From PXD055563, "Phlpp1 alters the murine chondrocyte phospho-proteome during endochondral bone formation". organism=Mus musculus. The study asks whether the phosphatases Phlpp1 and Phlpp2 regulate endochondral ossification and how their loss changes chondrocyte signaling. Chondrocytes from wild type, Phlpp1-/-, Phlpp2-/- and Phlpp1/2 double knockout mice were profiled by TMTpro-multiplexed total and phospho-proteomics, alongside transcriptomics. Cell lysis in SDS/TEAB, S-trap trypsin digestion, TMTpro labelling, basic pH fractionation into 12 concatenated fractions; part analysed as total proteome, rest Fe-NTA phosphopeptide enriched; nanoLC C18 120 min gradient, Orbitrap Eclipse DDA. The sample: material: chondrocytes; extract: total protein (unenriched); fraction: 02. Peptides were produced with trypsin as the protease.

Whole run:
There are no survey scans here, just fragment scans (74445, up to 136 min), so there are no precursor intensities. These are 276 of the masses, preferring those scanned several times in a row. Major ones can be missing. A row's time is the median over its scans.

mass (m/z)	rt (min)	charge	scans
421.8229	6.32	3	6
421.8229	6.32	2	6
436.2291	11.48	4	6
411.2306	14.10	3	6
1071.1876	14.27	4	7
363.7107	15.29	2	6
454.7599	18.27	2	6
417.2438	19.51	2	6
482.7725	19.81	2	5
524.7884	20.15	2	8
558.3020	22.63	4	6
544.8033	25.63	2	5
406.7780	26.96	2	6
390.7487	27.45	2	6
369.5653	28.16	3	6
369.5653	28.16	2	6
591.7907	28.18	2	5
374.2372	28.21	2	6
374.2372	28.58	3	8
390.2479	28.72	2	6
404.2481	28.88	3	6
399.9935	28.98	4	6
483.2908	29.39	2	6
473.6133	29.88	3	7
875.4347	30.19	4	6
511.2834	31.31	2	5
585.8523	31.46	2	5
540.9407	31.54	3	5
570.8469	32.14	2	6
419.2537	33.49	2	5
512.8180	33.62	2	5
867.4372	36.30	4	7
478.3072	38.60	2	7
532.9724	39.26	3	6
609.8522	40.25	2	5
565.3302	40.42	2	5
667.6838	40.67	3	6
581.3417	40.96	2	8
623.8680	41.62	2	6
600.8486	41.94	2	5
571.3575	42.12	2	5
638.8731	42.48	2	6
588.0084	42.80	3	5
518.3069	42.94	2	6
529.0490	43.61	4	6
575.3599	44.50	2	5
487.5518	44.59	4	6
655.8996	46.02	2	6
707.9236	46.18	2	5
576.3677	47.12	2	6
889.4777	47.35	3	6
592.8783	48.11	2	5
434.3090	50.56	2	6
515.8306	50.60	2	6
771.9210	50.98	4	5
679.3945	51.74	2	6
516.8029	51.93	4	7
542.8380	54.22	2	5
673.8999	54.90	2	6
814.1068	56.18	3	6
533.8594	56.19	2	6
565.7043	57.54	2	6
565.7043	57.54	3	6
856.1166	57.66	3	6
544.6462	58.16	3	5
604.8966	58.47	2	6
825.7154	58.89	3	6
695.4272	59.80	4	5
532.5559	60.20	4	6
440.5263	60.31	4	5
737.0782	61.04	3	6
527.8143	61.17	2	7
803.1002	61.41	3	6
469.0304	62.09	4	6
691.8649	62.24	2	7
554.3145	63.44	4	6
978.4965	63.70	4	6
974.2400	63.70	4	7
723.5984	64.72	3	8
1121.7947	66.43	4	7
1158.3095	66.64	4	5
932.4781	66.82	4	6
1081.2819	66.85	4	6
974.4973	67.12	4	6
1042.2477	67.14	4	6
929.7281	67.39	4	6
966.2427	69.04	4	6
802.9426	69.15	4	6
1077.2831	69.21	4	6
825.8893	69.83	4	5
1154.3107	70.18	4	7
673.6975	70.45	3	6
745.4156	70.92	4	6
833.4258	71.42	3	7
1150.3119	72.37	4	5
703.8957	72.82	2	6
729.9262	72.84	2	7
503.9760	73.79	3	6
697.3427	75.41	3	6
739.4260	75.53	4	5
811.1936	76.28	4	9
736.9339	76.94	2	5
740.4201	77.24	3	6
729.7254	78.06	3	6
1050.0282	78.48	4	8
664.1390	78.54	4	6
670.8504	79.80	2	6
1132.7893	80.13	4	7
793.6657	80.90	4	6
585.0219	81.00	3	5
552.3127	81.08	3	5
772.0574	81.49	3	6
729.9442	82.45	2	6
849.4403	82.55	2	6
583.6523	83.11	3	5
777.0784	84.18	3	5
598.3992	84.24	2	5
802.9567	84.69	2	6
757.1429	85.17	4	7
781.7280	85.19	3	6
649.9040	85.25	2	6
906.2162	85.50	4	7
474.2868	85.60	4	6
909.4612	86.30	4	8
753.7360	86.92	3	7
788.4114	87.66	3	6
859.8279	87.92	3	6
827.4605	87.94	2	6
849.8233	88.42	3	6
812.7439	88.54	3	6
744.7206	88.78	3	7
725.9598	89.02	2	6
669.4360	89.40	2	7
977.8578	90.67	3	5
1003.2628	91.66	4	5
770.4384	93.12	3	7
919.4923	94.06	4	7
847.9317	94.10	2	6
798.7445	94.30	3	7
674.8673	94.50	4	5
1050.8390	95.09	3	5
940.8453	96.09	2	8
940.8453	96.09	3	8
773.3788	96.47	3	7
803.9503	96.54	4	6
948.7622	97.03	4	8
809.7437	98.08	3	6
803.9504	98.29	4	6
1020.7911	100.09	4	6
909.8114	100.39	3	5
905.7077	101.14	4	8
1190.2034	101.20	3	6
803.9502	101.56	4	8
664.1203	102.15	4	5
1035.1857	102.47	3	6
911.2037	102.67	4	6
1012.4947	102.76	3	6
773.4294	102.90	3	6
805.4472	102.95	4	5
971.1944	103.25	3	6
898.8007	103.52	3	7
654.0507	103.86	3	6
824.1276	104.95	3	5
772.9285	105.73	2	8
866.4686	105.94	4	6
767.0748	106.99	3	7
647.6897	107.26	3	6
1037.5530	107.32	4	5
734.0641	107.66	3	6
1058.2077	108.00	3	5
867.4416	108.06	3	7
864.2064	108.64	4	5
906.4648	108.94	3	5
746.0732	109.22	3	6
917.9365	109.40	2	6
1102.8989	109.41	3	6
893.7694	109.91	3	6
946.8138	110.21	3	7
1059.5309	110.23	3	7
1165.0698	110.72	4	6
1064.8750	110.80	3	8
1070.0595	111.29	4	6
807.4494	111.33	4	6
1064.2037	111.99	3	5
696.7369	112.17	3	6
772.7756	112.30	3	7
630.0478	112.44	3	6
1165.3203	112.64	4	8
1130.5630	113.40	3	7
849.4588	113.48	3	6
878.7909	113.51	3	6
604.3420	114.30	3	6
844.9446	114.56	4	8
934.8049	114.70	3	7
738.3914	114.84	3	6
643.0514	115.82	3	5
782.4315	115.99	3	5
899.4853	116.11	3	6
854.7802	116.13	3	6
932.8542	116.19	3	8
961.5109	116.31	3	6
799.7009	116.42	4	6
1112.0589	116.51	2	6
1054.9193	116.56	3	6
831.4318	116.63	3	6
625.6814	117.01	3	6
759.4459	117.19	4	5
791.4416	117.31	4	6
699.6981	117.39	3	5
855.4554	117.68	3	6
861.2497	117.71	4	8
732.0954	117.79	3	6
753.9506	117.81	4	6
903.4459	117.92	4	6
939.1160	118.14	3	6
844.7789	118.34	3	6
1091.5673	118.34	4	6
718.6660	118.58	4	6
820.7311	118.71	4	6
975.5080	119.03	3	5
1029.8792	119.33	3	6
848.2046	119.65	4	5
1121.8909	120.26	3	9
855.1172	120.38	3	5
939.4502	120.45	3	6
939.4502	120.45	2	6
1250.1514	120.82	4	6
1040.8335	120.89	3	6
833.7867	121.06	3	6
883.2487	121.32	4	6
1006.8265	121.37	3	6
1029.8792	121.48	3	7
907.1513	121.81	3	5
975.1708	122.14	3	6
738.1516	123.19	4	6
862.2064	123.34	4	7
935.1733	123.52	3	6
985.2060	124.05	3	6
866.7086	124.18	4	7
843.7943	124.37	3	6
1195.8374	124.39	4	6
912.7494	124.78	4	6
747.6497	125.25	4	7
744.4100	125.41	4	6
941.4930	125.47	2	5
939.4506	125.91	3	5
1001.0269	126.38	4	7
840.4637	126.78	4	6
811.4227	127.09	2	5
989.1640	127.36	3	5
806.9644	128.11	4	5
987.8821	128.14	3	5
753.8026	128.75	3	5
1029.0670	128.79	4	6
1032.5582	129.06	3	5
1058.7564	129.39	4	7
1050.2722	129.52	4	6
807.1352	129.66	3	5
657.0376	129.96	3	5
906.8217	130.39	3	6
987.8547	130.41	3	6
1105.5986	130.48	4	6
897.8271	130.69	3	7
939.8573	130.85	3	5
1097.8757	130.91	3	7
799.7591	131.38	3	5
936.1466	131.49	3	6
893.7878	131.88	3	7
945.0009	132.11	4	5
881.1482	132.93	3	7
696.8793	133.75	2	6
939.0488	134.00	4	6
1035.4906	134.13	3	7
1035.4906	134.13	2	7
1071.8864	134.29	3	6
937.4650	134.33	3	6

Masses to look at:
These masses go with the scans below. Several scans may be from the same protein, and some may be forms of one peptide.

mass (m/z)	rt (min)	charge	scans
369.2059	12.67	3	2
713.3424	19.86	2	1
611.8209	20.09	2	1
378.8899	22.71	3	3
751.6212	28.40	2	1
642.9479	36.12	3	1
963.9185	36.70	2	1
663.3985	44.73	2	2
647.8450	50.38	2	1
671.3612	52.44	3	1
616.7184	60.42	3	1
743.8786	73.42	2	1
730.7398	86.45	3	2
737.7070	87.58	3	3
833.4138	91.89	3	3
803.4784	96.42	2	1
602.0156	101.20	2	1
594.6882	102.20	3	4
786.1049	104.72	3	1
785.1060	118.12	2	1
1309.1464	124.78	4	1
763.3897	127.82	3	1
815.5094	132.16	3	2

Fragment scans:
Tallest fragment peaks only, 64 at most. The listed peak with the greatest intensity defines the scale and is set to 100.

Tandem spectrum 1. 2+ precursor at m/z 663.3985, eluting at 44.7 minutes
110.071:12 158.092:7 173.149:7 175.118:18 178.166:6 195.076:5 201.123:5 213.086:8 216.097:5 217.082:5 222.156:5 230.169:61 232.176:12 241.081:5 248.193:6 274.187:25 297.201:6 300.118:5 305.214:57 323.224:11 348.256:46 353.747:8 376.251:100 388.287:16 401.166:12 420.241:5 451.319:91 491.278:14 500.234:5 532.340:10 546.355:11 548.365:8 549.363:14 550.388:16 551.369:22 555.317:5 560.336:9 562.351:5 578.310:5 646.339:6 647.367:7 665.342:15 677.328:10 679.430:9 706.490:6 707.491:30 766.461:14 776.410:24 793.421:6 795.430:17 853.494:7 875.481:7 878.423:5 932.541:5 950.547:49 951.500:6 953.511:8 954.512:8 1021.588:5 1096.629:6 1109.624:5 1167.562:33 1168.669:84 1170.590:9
First choice: [TMTpro]-APSSEVK[TMTpro]
Confidence: confident
Protein: DNA-directed RNA polymerase II subunit GRINL1A (Polr2m, Q6P6I6)
Assignments:
- 451.319: y1
- 550.388: y2
- 679.430: y3
- 766.461: y4
- 853.494: y5
- 950.547: y6
- 376.251: b1
- 560.336: b3
- 647.367: b4
- 776.410: b5
- 875.481: b6
- 932.541: y6-H2O
- 348.256: a1
- 532.340: a3
- 401.166: int(PSSE)
- 500.234: int(PSSEV)
- 305.214: tag ion

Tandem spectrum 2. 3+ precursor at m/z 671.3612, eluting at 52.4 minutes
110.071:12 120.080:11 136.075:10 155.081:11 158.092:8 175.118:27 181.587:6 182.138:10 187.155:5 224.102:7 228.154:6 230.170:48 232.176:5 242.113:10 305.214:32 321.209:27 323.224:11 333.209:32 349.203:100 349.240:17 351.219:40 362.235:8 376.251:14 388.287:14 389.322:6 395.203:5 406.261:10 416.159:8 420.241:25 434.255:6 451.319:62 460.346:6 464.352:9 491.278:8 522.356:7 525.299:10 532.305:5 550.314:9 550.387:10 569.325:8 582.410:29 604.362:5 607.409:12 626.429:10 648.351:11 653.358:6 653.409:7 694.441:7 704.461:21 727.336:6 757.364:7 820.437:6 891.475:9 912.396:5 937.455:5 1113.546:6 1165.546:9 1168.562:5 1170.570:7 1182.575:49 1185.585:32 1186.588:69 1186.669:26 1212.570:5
First choice: [TMTpro]-GYQGNN[Deamidated]GAPGSPGVK[TMTpro]
Confidence: likely
Close rivals: [TMTpro]-GYQGN[Deamidated]NGAPGSPGVK[TMTpro] (unlikely)
Localization is not certain.
Protein: Collagen alpha-2(VI) chain (Col6a2, Q02788), if the peptide is right
Assignments for the first candidate:
- 451.319: y1
- 550.387: y2
- 607.409: y3
- 704.461: y4
- 362.235: b1
- 525.299: b2
- 653.358: b3
- 136.075: imm. Y
- 305.214: tag ion

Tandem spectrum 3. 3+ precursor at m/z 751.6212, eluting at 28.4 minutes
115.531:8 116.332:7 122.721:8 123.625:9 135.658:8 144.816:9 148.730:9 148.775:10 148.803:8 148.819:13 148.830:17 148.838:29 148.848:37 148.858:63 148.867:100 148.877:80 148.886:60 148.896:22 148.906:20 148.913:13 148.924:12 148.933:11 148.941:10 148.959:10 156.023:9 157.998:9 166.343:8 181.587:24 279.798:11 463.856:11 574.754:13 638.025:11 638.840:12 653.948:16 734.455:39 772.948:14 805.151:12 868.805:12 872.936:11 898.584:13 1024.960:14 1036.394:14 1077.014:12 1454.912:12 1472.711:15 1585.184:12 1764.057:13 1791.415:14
First choice: unidentified

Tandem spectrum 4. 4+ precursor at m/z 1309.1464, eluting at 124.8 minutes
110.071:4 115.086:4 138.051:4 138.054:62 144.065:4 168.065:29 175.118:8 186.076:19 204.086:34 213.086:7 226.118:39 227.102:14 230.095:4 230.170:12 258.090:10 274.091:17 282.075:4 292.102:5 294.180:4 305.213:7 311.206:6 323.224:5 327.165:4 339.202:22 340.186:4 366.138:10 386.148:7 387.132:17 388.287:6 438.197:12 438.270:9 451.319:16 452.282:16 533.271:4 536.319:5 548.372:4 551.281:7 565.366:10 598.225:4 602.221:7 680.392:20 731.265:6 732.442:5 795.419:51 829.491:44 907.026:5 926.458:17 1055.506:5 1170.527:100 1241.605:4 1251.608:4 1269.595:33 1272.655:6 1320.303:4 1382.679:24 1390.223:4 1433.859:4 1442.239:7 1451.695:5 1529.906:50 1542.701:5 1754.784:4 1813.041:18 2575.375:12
First choice: [TMTpro]-FIDDMEDVLC[Carbamidomethyl]PDPQIVC[Carbamidomethyl]PELPC[Carbamidomethyl]QTDEPWPGNK[TMTpro]PPVTFLR
Confidence: probable
Protein: a variant or close relative of Collagen alpha-2(VI) chain (Col6a2, Q02788)
Assignments:
- 175.118: y1
- 536.319: y4
- 732.442: y6
- 829.491: y7
- 1529.906: y11
- 1813.041: y13
- 907.026: y13++
- 452.282: b1
- 565.366: b2
- 680.392: b3
- 795.419: b4
- 926.458: b5
- 1055.506: b6
- 1170.527: b7
- 1269.595: b8
- 1382.679: b9
- 1542.701: b10
- 1754.784: b12
- 1241.605: a8
- 213.086: int(PD)
- 226.118: int(PQ)
- 227.102: int(PE)
- 230.095: int(C[Carbamidomethyl]P-CO)
- 258.090: int(C[Carbamidomethyl]P)
- 294.180: int(PPV)
- 339.202: int(PQI)
- 340.186: int(PEL)
- 386.148: int(PC[Carbamidomethyl]Q)
- 387.132: int(C[Carbamidomethyl]PE)
- 438.197: int(PDPQ)
- 438.270: int(PQIV)
- 551.281: int(PDPQI)
- 602.221: int(PC[Carbamidomethyl]QTD)
- 731.265: int(PC[Carbamidomethyl]QTDE)
- 305.213: tag ion

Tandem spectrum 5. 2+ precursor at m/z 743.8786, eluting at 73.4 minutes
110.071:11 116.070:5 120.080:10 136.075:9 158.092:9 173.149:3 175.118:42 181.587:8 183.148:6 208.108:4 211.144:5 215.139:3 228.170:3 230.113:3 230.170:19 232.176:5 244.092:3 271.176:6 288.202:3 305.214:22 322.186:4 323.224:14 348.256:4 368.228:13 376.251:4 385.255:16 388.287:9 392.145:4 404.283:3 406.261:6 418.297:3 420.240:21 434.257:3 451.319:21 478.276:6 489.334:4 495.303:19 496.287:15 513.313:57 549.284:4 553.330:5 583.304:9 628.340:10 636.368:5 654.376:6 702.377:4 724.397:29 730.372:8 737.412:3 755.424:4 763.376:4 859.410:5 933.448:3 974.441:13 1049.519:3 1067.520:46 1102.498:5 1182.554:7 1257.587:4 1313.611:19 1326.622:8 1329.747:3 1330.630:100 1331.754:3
First choice: [TMTpro]-DYFEDQPLR
Confidence: confident
Protein: Probable tRNA(His) guanylyltransferase (Thg1l, Q9CY52)
Assignments:
- 175.118: y1
- 288.202: y2
- 385.255: y3
- 513.313: y4
- 628.340: y5
- 1067.520: y8
- 420.240: b1
- 583.304: b2
- 730.372: b3
- 859.410: b4
- 974.441: b5
- 1102.498: b6
- 158.092: y1-NH3
- 271.176: y2-NH3
- 368.228: y3-NH3
- 495.303: y4-H2O
- 496.287: y4-NH3
- 702.377: a3
- 183.148: int(PL-CO)
- 211.144: int(PL)
- 244.092: int(DQ)
- 392.145: int(FED)
- 120.080: imm. F
- 136.075: imm. Y
- 305.214: tag ion

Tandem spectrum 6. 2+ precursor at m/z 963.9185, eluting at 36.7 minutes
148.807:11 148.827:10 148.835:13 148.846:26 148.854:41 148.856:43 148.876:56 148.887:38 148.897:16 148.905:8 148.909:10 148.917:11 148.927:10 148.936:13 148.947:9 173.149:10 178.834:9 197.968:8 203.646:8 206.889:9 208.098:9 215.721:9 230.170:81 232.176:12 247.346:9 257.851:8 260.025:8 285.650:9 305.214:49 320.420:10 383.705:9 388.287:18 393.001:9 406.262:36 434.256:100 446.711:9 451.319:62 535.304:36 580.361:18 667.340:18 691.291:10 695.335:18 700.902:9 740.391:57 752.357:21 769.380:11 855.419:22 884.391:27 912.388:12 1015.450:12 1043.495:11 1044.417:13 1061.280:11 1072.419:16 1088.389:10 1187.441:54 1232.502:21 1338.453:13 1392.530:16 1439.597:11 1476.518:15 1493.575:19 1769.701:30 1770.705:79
First choice: [TMTpro]-ETC[Carbamidomethyl]GC[Carbamidomethyl]C[Carbamidomethyl]DC[Carbamidomethyl]EK[TMTpro]
Confidence: confident
Protein: Collagen alpha-2(VI) chain (Col6a2, Q02788)
Assignments:
- 451.319: y1
- 580.361: y2
- 740.391: y3
- 855.419: y4
- 1015.450: y5
- 1232.502: y7
- 1392.530: y8
- 1493.575: y9
- 434.256: b1
- 535.304: b2
- 695.335: b3
- 752.357: b4
- 912.388: b5
- 1072.419: b6
- 1187.441: b7
- 1476.518: b9
- 406.262: a1
- 667.340: a3
- 884.391: a5
- 1044.417: a6
- 305.214: tag ion

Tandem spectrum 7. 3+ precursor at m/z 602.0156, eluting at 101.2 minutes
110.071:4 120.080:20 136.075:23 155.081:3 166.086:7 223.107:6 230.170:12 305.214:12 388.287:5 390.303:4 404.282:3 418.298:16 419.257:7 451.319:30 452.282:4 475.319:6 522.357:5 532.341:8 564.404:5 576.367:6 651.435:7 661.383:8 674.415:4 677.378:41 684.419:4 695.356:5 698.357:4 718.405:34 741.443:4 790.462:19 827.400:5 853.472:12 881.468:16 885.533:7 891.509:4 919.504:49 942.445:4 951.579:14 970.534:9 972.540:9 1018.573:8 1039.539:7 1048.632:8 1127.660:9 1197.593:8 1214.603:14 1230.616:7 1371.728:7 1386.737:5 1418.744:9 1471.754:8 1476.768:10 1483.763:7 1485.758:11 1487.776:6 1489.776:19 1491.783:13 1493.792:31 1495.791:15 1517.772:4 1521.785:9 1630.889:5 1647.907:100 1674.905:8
First choice: [TMTpro]-ISGDLEVLAEK[TMTpro] and a sodium ion in place of a proton (+21.982 Da), position not fixed by the fragments
Confidence: probable
Protein: Acidic leucine-rich nuclear phosphoprotein 32 family member A (Anp32a, O35381) (or a close relative)
Assignments:
- 451.319: y1
- 885.533: y5
- 1127.660: y7
- 1386.737: y10
- 418.298: b1
- 677.378: b4
- 790.462: b5
- 919.504: b6
- 1018.573: b7
- 390.303: a1
- 891.509: a6
- 305.214: tag ion

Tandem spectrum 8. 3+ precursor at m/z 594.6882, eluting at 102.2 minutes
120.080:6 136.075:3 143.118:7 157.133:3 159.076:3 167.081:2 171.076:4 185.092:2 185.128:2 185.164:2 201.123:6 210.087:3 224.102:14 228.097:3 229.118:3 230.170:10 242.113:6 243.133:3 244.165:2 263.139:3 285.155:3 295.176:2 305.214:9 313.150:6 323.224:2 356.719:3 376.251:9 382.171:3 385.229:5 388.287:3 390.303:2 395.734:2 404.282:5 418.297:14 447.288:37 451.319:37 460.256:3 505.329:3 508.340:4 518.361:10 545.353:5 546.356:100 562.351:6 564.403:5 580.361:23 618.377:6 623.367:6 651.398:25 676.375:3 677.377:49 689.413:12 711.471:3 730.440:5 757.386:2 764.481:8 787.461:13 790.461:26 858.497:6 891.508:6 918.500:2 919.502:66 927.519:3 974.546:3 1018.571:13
Against scan 7, this peptide measures about 21.98 Da lighter. Shared peaks include scan 7's b1, b4, b5, b6, b7 and y1.
First choice: [TMTpro]-ISGDLEVLAEK[TMTpro]
Confidence: confident
Protein: Acidic leucine-rich nuclear phosphoprotein 32 family member A (Anp32a, O35381) (or a close relative)
Assignments:
- 451.319: y1
- 580.361: y2
- 651.398: y3
- 764.481: y4
- 418.297: b1
- 505.329: b2
- 562.351: b3
- 677.377: b4
- 790.461: b5
- 919.502: b6
- 1018.571: b7
- 390.303: a1
- 891.508: a6
- 157.133: int(LA-CO)
- 185.128: int(LA)
- 201.123: int(DL-CO)
- 229.118: int(DL)
- 243.133: int(LE)
- 305.214: tag ion

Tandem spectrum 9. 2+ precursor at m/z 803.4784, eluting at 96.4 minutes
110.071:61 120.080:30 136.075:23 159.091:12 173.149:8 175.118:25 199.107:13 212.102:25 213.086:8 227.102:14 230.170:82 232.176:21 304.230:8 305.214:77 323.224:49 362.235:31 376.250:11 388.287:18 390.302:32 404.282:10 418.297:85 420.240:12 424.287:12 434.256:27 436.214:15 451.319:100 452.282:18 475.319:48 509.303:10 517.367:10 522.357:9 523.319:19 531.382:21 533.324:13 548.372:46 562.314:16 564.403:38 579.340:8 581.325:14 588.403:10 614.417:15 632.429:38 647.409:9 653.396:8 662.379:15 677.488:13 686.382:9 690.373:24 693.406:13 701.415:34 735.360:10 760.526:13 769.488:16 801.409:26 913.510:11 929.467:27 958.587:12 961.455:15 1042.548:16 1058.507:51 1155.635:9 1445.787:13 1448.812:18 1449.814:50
First choice: [TMTpro]-FAYN[Deamidated]QLIK[TMTpro]
Confidence: confident
Protein: Collagen alpha-2(VI) chain (Col6a2, Q02788)
Assignments:
- 451.319: y1
- 564.403: y2
- 677.488: y3
- 452.282: b1
- 523.319: b2
- 686.382: b3
- 801.409: b4
- 929.467: b5
- 1042.548: b6
- 1155.635: b7
- 424.287: a1
- 120.080: imm. F
- 136.075: imm. Y
- 305.214: tag ion

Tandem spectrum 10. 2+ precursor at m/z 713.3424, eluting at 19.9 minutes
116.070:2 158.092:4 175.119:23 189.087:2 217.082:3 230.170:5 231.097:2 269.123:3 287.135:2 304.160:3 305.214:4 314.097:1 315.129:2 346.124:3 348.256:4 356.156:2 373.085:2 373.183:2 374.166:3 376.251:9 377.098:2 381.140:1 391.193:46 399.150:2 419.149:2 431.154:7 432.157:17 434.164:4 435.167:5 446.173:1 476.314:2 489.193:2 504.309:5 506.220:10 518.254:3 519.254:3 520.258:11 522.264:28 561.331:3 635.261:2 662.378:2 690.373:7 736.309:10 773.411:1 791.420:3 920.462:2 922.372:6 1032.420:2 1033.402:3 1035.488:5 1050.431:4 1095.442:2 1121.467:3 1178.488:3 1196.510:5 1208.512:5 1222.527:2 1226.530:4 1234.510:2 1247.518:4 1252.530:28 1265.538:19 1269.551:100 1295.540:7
First choice: [TMTpro]-AQGETEDSER
Confidence: confident
Protein: Mediator of RNA polymerase II transcription subunit 1 (Med1, Q925J9)
Assignments:
- 175.119: y1
- 304.160: y2
- 391.193: y3
- 506.220: y4
- 635.261: y5
- 736.309: y6
- 922.372: y8
- 1050.431: y9
- 376.251: b1
- 504.309: b2
- 561.331: b3
- 690.373: b4
- 791.420: b5
- 920.462: b6
- 1035.488: b7
- 158.092: y1-NH3
- 287.135: y2-NH3
- 373.183: y3-H2O
- 374.166: y3-NH3
- 489.193: y4-NH3
- 1032.420: y9-H2O
- 1033.402: y9-NH3
- 773.411: b5-H2O
- 348.256: a1
- 476.314: a2
- 662.378: a4
- 315.129: int(QGE)
- 346.124: int(TED)
- 305.214: tag ion

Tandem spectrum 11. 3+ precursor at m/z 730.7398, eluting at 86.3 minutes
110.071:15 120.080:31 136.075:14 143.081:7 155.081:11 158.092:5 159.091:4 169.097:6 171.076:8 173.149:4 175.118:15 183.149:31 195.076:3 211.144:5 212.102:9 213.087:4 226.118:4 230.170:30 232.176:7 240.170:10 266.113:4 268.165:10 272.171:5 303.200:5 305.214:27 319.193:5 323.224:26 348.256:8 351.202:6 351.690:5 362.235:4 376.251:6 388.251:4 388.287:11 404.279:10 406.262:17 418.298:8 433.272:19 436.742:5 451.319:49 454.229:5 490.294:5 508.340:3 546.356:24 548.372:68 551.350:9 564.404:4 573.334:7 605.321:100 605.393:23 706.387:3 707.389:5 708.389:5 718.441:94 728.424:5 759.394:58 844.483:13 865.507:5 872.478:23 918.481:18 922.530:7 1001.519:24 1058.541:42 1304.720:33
First choice: [TMTpro]-QGDPGIEGPIGFP[Oxidation]GPK[TMTpro]
Confidence: probable
Protein: Collagen alpha-2(VI) chain (Col6a2, Q02788)
Assignments:
- 451.319: y1
- 548.372: y2
- 605.393: y3
- 303.200: y3++
- 718.441: y4
- 865.507: y5
- 922.530: y6
- 433.272: b1
- 490.294: b2
- 605.321: b3
- 759.394: b5
- 872.478: b6
- 1001.519: b7
- 1058.541: b8
- 844.483: a6
- 143.081: int(P[Oxidation]G-CO)
- 155.081: int(PG)
- 171.076: int(P[Oxidation]G)
- 183.149: int(PI-CO)
- 211.144: int(PI)
- 213.087: int(DP)
- 268.165: int(PGI)
- 454.229: int(PGIEG)
- 120.080: imm. F
- 305.214: tag ion

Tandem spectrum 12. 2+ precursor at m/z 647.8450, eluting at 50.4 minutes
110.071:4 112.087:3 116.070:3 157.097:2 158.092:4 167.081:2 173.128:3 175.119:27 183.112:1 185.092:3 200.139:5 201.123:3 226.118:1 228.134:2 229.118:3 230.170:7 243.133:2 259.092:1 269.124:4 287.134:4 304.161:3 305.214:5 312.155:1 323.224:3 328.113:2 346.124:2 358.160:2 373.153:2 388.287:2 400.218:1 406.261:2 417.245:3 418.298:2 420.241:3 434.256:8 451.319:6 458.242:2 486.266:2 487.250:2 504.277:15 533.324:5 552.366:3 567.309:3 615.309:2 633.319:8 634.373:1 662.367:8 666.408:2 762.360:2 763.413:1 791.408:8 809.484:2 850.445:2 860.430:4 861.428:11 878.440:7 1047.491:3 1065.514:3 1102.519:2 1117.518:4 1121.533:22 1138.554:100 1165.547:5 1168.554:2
First choice: [TMTpro]-EVEESLER
Confidence: confident
Protein: E3 ubiquitin-protein transferase MAEA (Maea, Q4VC33)
Assignments:
- 175.119: y1
- 304.161: y2
- 417.245: y3
- 504.277: y4
- 633.319: y5
- 762.360: y6
- 861.428: y7
- 434.256: b1
- 533.324: b2
- 662.367: b3
- 791.408: b4
- 878.440: b5
- 158.092: y1-NH3
- 287.134: y2-NH3
- 400.218: y3-NH3
- 486.266: y4-H2O
- 487.250: y4-NH3
- 615.309: y5-H2O
- 860.430: b5-H2O
- 406.261: a1
- 634.373: a3
- 763.413: a4
- 850.445: a5
- 328.113: int(EES-H2O)
- 346.124: int(EES)
- 358.160: int(VEE)
- 112.087: imm. R-NH3
- 305.214: tag ion

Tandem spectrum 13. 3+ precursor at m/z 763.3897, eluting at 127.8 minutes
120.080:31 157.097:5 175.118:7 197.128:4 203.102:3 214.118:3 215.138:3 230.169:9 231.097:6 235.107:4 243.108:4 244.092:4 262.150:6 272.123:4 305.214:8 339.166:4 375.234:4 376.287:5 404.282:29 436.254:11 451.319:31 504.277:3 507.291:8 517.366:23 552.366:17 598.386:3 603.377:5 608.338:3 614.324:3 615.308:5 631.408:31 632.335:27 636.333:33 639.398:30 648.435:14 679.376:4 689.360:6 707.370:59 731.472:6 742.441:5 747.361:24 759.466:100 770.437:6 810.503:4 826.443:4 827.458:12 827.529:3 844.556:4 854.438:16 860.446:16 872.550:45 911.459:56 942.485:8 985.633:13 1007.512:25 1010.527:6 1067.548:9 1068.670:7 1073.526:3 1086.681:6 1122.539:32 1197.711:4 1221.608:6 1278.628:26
First choice: [TMTpro]-MAEAFGVGVDFIDQELSR
Confidence: confident
Protein: 26S proteasome non-ATPase regulatory subunit 6 (Psmd6, Q99JI4)
Assignments:
- 175.118: y1
- 262.150: y2
- 375.234: y3
- 504.277: y4
- 632.335: y5
- 747.361: y6
- 860.446: y7
- 1007.512: y8
- 1122.539: y9
- 1221.608: y10
- 1278.628: y11
- 436.254: b1
- 507.291: b2
- 636.333: b3
- 707.370: b4
- 854.438: b5
- 911.459: b6
- 1010.527: b7
- 1067.548: b8
- 614.324: y5-H2O
- 615.308: y5-NH3
- 608.338: a3
- 679.376: a4
- 826.443: a5
- 157.097: int(GV)
- 214.118: int(GVG)
- 244.092: int(DQ)
- 272.123: int(AEA)
- 120.080: imm. F
- 305.214: tag ion

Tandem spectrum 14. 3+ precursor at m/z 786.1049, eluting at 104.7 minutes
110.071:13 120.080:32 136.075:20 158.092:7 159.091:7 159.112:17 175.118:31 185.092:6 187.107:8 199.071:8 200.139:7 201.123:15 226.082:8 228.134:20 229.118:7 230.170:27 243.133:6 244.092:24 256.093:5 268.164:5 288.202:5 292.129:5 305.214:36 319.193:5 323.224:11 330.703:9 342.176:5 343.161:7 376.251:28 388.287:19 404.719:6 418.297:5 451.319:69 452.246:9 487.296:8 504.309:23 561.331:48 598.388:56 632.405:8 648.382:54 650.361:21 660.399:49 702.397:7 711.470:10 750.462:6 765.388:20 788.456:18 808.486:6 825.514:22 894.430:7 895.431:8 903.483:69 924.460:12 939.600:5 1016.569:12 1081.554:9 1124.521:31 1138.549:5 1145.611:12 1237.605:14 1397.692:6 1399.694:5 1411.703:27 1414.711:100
First choice: [TMTpro]-AQGVQDLEGTDLNLFK[TMTpro]
Confidence: confident
Protein: Proheparin-binding EGF-like growth factor (Hbegf, Q06186)
Assignments:
- 451.319: y1
- 598.388: y2
- 711.470: y3
- 825.514: y4
- 376.251: b1
- 504.309: b2
- 561.331: b3
- 660.399: b4
- 788.456: b5
- 903.483: b6
- 1016.569: b7
- 1145.611: b8
- 808.486: y4-NH3
- 632.405: a4
- 343.161: int(VQD)
- 120.080: imm. F
- 305.214: tag ion

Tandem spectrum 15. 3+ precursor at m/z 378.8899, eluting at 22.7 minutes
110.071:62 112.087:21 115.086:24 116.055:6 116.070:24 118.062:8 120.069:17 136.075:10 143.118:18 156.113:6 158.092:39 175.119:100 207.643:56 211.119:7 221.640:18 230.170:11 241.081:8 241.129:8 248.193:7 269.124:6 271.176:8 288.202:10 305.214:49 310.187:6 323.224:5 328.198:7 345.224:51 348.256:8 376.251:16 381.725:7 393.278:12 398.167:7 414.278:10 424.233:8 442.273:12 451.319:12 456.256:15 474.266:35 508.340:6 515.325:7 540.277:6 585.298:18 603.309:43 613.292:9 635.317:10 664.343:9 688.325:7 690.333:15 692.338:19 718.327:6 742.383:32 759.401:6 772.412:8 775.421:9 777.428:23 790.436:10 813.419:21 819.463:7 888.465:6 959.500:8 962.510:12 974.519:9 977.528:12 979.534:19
First choice: [TMTpro]-AREEGIR
Confidence: probable
Protein: Collagen alpha-2(VI) chain (Col6a2, Q02788) (or a close relative)
Assignments:
- 175.119: y1
- 288.202: y2
- 345.224: y3
- 474.266: y4
- 603.309: y5
- 376.251: b1
- 790.436: b4
- 424.233: b5++
- 158.092: y1-NH3
- 271.176: y2-NH3
- 328.198: y3-NH3
- 456.256: y4-H2O
- 585.298: y5-H2O
- 742.383: y6-NH3
- 515.325: b2-NH3
- 348.256: a1
- 112.087: imm. R-NH3
- 305.214: tag ion

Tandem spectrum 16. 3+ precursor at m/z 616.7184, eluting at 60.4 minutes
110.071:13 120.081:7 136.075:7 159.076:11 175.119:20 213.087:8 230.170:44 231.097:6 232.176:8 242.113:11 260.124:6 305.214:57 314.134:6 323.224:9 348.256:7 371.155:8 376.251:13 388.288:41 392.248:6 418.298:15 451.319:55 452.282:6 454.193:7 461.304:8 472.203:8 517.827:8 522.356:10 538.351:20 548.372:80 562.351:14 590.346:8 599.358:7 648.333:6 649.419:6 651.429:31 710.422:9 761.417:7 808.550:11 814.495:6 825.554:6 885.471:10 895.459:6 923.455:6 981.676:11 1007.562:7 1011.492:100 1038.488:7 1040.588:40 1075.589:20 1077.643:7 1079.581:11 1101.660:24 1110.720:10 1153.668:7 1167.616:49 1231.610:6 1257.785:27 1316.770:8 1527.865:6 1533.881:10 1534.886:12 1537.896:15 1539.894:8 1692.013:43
First choice: [TMTpro]-AK[TMTpro]PEYISK[TMTpro]
Confidence: confident
Protein: Nucleolar GTP-binding protein 2 (Gnl2, Q99LH1)
Assignments:
- 451.319: y1
- 538.351: y2
- 651.429: y3
- 814.495: y4
- 1040.588: y6
- 376.251: b1
- 808.550: b2
- 517.827: b4++
- 599.358: b5++
- 348.256: a1
- 136.075: imm. Y
- 305.214: tag ion

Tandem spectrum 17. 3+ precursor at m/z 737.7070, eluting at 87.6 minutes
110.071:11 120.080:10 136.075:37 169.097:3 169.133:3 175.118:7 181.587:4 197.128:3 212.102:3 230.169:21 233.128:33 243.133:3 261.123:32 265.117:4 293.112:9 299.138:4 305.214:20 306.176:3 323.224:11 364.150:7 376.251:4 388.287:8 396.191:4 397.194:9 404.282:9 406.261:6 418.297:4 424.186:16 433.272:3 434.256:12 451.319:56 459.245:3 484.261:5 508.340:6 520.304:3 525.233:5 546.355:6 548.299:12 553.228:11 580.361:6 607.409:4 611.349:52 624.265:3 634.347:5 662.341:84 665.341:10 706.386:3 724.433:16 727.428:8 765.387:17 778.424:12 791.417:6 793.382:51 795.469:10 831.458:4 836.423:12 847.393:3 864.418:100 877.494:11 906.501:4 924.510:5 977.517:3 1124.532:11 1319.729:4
First choice: [TMTpro]-ENNMAPYYEALC[Carbamidomethyl]K[TMTpro]
Confidence: confident
Protein: 26S proteasome non-ATPase regulatory subunit 6 (Psmd6, Q99JI4)
Assignments:
- 451.319: y1
- 611.349: y2
- 306.176: y2++
- 724.433: y3
- 795.469: y4
- 924.510: y5
- 434.256: b1
- 548.299: b2
- 662.341: b3
- 793.382: b4
- 864.418: b5
- 1124.532: b7
- 906.501: y5-H2O
- 665.341: y8-H2O++
- 847.393: b5-NH3
- 406.261: a1
- 520.304: a2
- 634.347: a3
- 765.387: a4
- 836.423: a5
- 169.097: int(AP)
- 233.128: int(PY-CO)
- 261.123: int(PY)
- 265.117: int(YE-CO)
- 293.112: int(YE)
- 364.150: int(YEA)
- 424.186: int(PYY)
- 553.228: int(PYYE)
- 624.265: int(PYYEA)
- 136.075: imm. Y
- 305.214: tag ion

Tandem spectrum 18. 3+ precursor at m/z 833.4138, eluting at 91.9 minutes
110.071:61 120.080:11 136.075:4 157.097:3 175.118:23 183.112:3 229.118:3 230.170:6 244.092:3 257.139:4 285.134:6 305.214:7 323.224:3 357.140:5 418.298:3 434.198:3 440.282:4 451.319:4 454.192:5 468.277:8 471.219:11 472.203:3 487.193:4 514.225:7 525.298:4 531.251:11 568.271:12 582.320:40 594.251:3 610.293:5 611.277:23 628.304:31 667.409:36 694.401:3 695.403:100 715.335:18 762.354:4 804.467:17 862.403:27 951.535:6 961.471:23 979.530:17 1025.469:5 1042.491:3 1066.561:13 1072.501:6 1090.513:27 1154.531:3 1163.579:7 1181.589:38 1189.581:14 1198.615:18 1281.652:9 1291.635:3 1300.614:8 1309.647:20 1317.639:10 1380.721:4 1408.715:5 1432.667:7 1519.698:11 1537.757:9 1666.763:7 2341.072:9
First choice: [TMTpro]-YGGLHFSDQVEVFSPPGSDR
Confidence: confident
Protein: Collagen alpha-2(VI) chain (Col6a2, Q02788)
Assignments:
- 175.118: y1
- 434.198: y4
- 531.251: y5
- 628.304: y6
- 715.335: y7
- 862.403: y8
- 961.471: y9
- 1090.513: y10
- 1189.581: y11
- 1317.639: y12
- 1432.667: y13
- 1519.698: y14
- 1666.763: y15
- 468.277: b1
- 525.298: b2
- 582.320: b3
- 695.403: b4
- 979.530: b6
- 1066.561: b7
- 1181.589: b8
- 1309.647: b9
- 1408.715: b10
- 1537.757: b11
- 514.225: y5-NH3
- 610.293: y6-H2O
- 611.277: y6-NH3
- 1072.501: y10-H2O
- 1300.614: y12-NH3
- 1163.579: b8-H2O
- 1291.635: b9-H2O
- 440.282: a1
- 667.409: a4
- 951.535: a6
- 1281.652: a9
- 1380.721: a10
- 229.118: int(VE)
- 244.092: int(DQ)
- 257.139: int(HF-CO)
- 285.134: int(HF)
- 357.140: int(PGSD)
- 454.192: int(PPGSD)
- 472.203: int(DQVE)
- 487.193: int(HFSD)
- 110.071: imm. H
- 120.080: imm. F
- 136.075: imm. Y
- 305.214: tag ion

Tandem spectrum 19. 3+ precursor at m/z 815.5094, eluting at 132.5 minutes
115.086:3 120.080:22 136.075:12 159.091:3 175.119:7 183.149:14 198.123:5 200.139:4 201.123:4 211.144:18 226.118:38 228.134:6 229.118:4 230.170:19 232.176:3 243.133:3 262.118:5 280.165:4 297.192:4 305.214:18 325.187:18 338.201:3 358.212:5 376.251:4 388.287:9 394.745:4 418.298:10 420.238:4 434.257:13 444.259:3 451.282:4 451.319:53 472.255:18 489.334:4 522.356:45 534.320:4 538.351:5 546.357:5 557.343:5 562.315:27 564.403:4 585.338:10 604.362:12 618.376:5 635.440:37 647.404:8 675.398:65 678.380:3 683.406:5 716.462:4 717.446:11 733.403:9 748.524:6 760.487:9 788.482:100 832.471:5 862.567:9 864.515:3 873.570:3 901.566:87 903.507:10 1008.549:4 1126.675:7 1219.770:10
First choice: [TMTpro]-EQLIIPQVPLFNILAK[TMTpro]
Confidence: confident
Protein: Ubiquitin carboxyl-terminal hydrolase 39 (Usp39, Q3TIX9)
Assignments:
- 451.319: y1
- 522.356: y2
- 635.440: y3
- 748.524: y4
- 862.567: y5
- 1219.770: y8
- 434.257: b1
- 562.315: b2
- 675.398: b3
- 788.482: b4
- 901.566: b5
- 1126.675: b7
- 534.320: a2
- 647.404: a3
- 760.487: a4
- 873.570: a5
- 183.149: int(IP-CO)
- 198.123: int(PQ-CO)
- 200.139: int(QV-CO)
- 211.144: int(IP)
- 226.118: int(PQ)
- 228.134: int(QV)
- 262.118: int(FN)
- 325.187: int(PQV)
- 358.212: int(PLF)
- 472.255: int(PLFN)
- 585.338: int(PLFNI)
- 120.080: imm. F
- 305.214: tag ion

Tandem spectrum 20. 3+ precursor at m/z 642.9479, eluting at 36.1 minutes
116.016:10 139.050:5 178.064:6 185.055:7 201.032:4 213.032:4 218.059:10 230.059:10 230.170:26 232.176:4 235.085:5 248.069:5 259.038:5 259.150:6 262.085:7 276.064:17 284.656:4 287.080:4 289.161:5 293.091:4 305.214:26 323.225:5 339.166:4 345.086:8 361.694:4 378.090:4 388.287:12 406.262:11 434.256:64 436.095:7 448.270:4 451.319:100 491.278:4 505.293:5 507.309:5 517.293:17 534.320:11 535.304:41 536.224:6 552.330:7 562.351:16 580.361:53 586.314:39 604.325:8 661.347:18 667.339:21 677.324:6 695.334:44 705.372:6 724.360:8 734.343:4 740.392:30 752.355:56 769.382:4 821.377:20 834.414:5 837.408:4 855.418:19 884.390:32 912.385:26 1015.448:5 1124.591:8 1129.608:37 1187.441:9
Same neutral mass as scan 6, in a different charge state. The peaks in common include that scan's b4, b5, b7, y1, y2, y3, y4 and y5.
First choice: [TMTpro]-ETC[Carbamidomethyl]GC[Carbamidomethyl]C[Carbamidomethyl]DC[Carbamidomethyl]EK[TMTpro]
Confidence: confident
Protein: Collagen alpha-2(VI) chain (Col6a2, Q02788)
Assignments:
- 451.319: y1
- 580.361: y2
- 740.392: y3
- 855.418: y4
- 1015.448: y5
- 434.256: b1
- 535.304: b2
- 695.334: b3
- 752.355: b4
- 912.385: b5
- 1187.441: b7
- 562.351: y2-H2O
- 361.694: y3-H2O++
- 837.408: y4-H2O
- 517.293: b2-H2O
- 677.324: b3-H2O
- 734.343: b4-H2O
- 406.262: a1
- 507.309: a2
- 667.339: a3
- 724.360: a4
- 884.390: a5
- 218.059: int(C[Carbamidomethyl]G)
- 248.069: int(C[Carbamidomethyl]D-CO)
- 262.085: int(TC[Carbamidomethyl])
- 276.064: int(C[Carbamidomethyl]D)
- 378.090: int(C[Carbamidomethyl]GC[Carbamidomethyl])
- 436.095: int(C[Carbamidomethyl]C[Carbamidomethyl]D)
- 305.214: tag ion

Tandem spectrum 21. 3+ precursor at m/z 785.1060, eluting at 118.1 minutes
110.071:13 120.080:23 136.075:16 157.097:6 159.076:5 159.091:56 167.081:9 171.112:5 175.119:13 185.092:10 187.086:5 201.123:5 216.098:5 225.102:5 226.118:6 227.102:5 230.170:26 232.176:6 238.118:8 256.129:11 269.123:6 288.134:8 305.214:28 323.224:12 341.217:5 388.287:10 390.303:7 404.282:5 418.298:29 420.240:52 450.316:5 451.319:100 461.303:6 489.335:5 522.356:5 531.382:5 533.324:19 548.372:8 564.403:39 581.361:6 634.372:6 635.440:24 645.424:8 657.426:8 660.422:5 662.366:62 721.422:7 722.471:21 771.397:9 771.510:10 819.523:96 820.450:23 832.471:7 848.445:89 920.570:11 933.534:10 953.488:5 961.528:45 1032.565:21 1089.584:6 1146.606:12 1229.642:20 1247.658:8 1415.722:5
First choice: [TMTpro]-N[Deamidated]LEWIAGGTWTPSALK[TMTpro]
Confidence: confident
Protein: Collagen alpha-2(VI) chain (Col6a2, Q02788)
Assignments:
- 451.319: y1
- 564.403: y2
- 635.440: y3
- 722.471: y4
- 819.523: y5
- 920.570: y6
- 420.240: b1
- 533.324: b2
- 662.366: b3
- 848.445: b4
- 961.528: b5
- 1032.565: b6
- 1089.584: b7
- 1146.606: b8
- 1247.658: b9
- 1229.642: b9-H2O
- 1415.722: b10-H2O
- 634.372: a3
- 820.450: a4
- 933.534: a5
- 157.097: int(PS-CO)
- 159.076: int(GT)
- 167.081: int(PS-H2O)
- 185.092: int(PS)
- 216.098: int(GGT)
- 238.118: int(PSA-H2O)
- 256.129: int(PSA)
- 288.134: int(TW)
- 159.091: imm. W
- 305.214: tag ion

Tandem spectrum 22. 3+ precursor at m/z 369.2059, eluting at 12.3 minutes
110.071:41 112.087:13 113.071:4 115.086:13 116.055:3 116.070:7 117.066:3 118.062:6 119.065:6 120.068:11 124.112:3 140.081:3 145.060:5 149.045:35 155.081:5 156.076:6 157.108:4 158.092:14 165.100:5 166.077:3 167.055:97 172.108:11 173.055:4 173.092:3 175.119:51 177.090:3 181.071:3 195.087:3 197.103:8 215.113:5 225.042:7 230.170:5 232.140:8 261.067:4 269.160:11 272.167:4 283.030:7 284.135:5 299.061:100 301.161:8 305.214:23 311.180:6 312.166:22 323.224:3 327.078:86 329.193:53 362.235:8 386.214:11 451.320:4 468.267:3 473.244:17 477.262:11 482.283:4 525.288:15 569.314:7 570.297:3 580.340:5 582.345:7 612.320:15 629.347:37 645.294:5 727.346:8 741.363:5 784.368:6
First choice: [TMTpro]-GDSGRPGR
Confidence: probable
Protein: Collagen alpha-2(VI) chain (Col6a2, Q02788)
Assignments:
- 175.119: y1
- 232.140: y2
- 329.193: y3
- 165.100: y3++
- 629.347: y6
- 362.235: b1
- 477.262: b2
- 157.108: y1-H2O
- 158.092: y1-NH3
- 215.113: y2-NH3
- 311.180: y3-H2O
- 312.166: y3-NH3
- 468.267: y4-NH3
- 525.288: y5-NH3
- 612.320: y6-NH3
- 727.346: y7-NH3
- 301.161: int(SGR)
- 112.087: imm. R-NH3
- 305.214: tag ion

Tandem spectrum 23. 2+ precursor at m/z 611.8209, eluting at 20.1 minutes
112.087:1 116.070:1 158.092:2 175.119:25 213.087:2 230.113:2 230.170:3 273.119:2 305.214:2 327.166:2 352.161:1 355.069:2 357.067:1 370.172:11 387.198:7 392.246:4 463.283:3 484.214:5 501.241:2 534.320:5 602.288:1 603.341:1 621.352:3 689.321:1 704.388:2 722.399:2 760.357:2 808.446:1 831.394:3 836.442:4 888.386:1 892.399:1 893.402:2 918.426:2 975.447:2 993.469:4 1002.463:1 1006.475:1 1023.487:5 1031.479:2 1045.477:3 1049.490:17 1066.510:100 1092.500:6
First choice: [TMTpro]-SAASTNPDR
Confidence: confident
Protein: Nucleolar GTP-binding protein 2 (Gnl2, Q99LH1)
Assignments:
- 175.119: y1
- 387.198: y3
- 501.241: y4
- 602.288: y5
- 689.321: y6
- 760.357: y7
- 831.394: y8
- 392.246: b1
- 463.283: b2
- 534.320: b3
- 621.352: b4
- 722.399: b5
- 836.442: b6
- 158.092: y1-NH3
- 273.119: y2-NH3
- 370.172: y3-NH3
- 484.214: y4-NH3
- 603.341: b4-H2O
- 704.388: b5-H2O
- 808.446: a6
- 230.113: int(AAS)
- 112.087: imm. R-NH3
- 305.214: tag ion

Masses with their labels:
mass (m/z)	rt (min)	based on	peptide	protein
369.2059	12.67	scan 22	[TMTpro]-GDSGRPGR	Col6a2
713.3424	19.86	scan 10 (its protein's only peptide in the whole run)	[TMTpro]-AQGETEDSER	Med1 (rests on one peptide)
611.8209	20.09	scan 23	[TMTpro]-SAASTNPDR	Gnl2
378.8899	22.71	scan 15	[TMTpro]-AREEGIR	Col6a2 (or a close relative)
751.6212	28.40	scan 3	not assigned	-
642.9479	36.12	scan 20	[TMTpro]-ETC[Carbamidomethyl]GC[Carbamidomethyl]C[Carbamidomethyl]DC[Carbamidomethyl]EK[TMTpro]	Col6a2
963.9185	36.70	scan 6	[TMTpro]-ETC[Carbamidomethyl]GC[Carbamidomethyl]C[Carbamidomethyl]DC[Carbamidomethyl]EK[TMTpro]	Col6a2
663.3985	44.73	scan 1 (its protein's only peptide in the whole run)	[TMTpro]-APSSEVK[TMTpro]	Polr2m (rests on one peptide)
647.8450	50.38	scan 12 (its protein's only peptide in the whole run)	[TMTpro]-EVEESLER	Maea (rests on one peptide)
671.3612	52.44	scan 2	[TMTpro]-GYQGNN[Deamidated]GAPGSPGVK[TMTpro] (uncertain)	Col6a2, if the peptide is right
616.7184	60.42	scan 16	[TMTpro]-AK[TMTpro]PEYISK[TMTpro]	Gnl2
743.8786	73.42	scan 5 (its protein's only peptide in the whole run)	[TMTpro]-DYFEDQPLR	Thg1l (rests on one peptide)
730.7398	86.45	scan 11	[TMTpro]-QGDPGIEGPIGFP[Oxidation]GPK[TMTpro]	Col6a2
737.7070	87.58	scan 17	[TMTpro]-ENNMAPYYEALC[Carbamidomethyl]K[TMTpro]	Psmd6
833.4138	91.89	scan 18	[TMTpro]-YGGLHFSDQVEVFSPPGSDR	Col6a2
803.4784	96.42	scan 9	[TMTpro]-FAYN[Deamidated]QLIK[TMTpro]	Col6a2
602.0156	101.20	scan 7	[TMTpro]-ISGDLEVLAEK[TMTpro] with a sodium ion in place of a proton (+21.982 Da) (unlocalised)	Anp32a (or a close relative)
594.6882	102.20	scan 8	[TMTpro]-ISGDLEVLAEK[TMTpro]	Anp32a (or a close relative)
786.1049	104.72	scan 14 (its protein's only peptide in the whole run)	[TMTpro]-AQGVQDLEGTDLNLFK[TMTpro]	Hbegf (rests on one peptide)
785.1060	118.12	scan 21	[TMTpro]-N[Deamidated]LEWIAGGTWTPSALK[TMTpro]	Col6a2
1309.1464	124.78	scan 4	[TMTpro]-FIDDMEDVLC[Carbamidomethyl]PDPQIVC[Carbamidomethyl]PELPC[Carbamidomethyl]QTDEPWPGNK[TMTpro]PPVTFLR	a variant or close relative of Col6a2
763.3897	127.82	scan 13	[TMTpro]-MAEAFGVGVDFIDQELSR	Psmd6
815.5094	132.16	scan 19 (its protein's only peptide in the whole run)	[TMTpro]-EQLIIPQVPLFNILAK[TMTpro]	Usp39 (rests on one peptide)

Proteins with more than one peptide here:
- Scans 4, 6, 9, 11, 15, 18, 20, 21 and 22: 8 peptides of Collagen alpha-2(VI) chain (Col6a2, Q02788) or of its close relatives. Scan 2 may belong here too.
- Scans 13 and 17: 2 peptides of 26S proteasome non-ATPase regulatory subunit 6 (Psmd6, Q99JI4). These scans cover residues 47-59 and 319-336 of its 389 residues.
- Scans 16 and 23: 2 peptides of Nucleolar GTP-binding protein 2 (Gnl2, Q99LH1). These scans cover residues 15-23 and 401-408 of its 728 residues.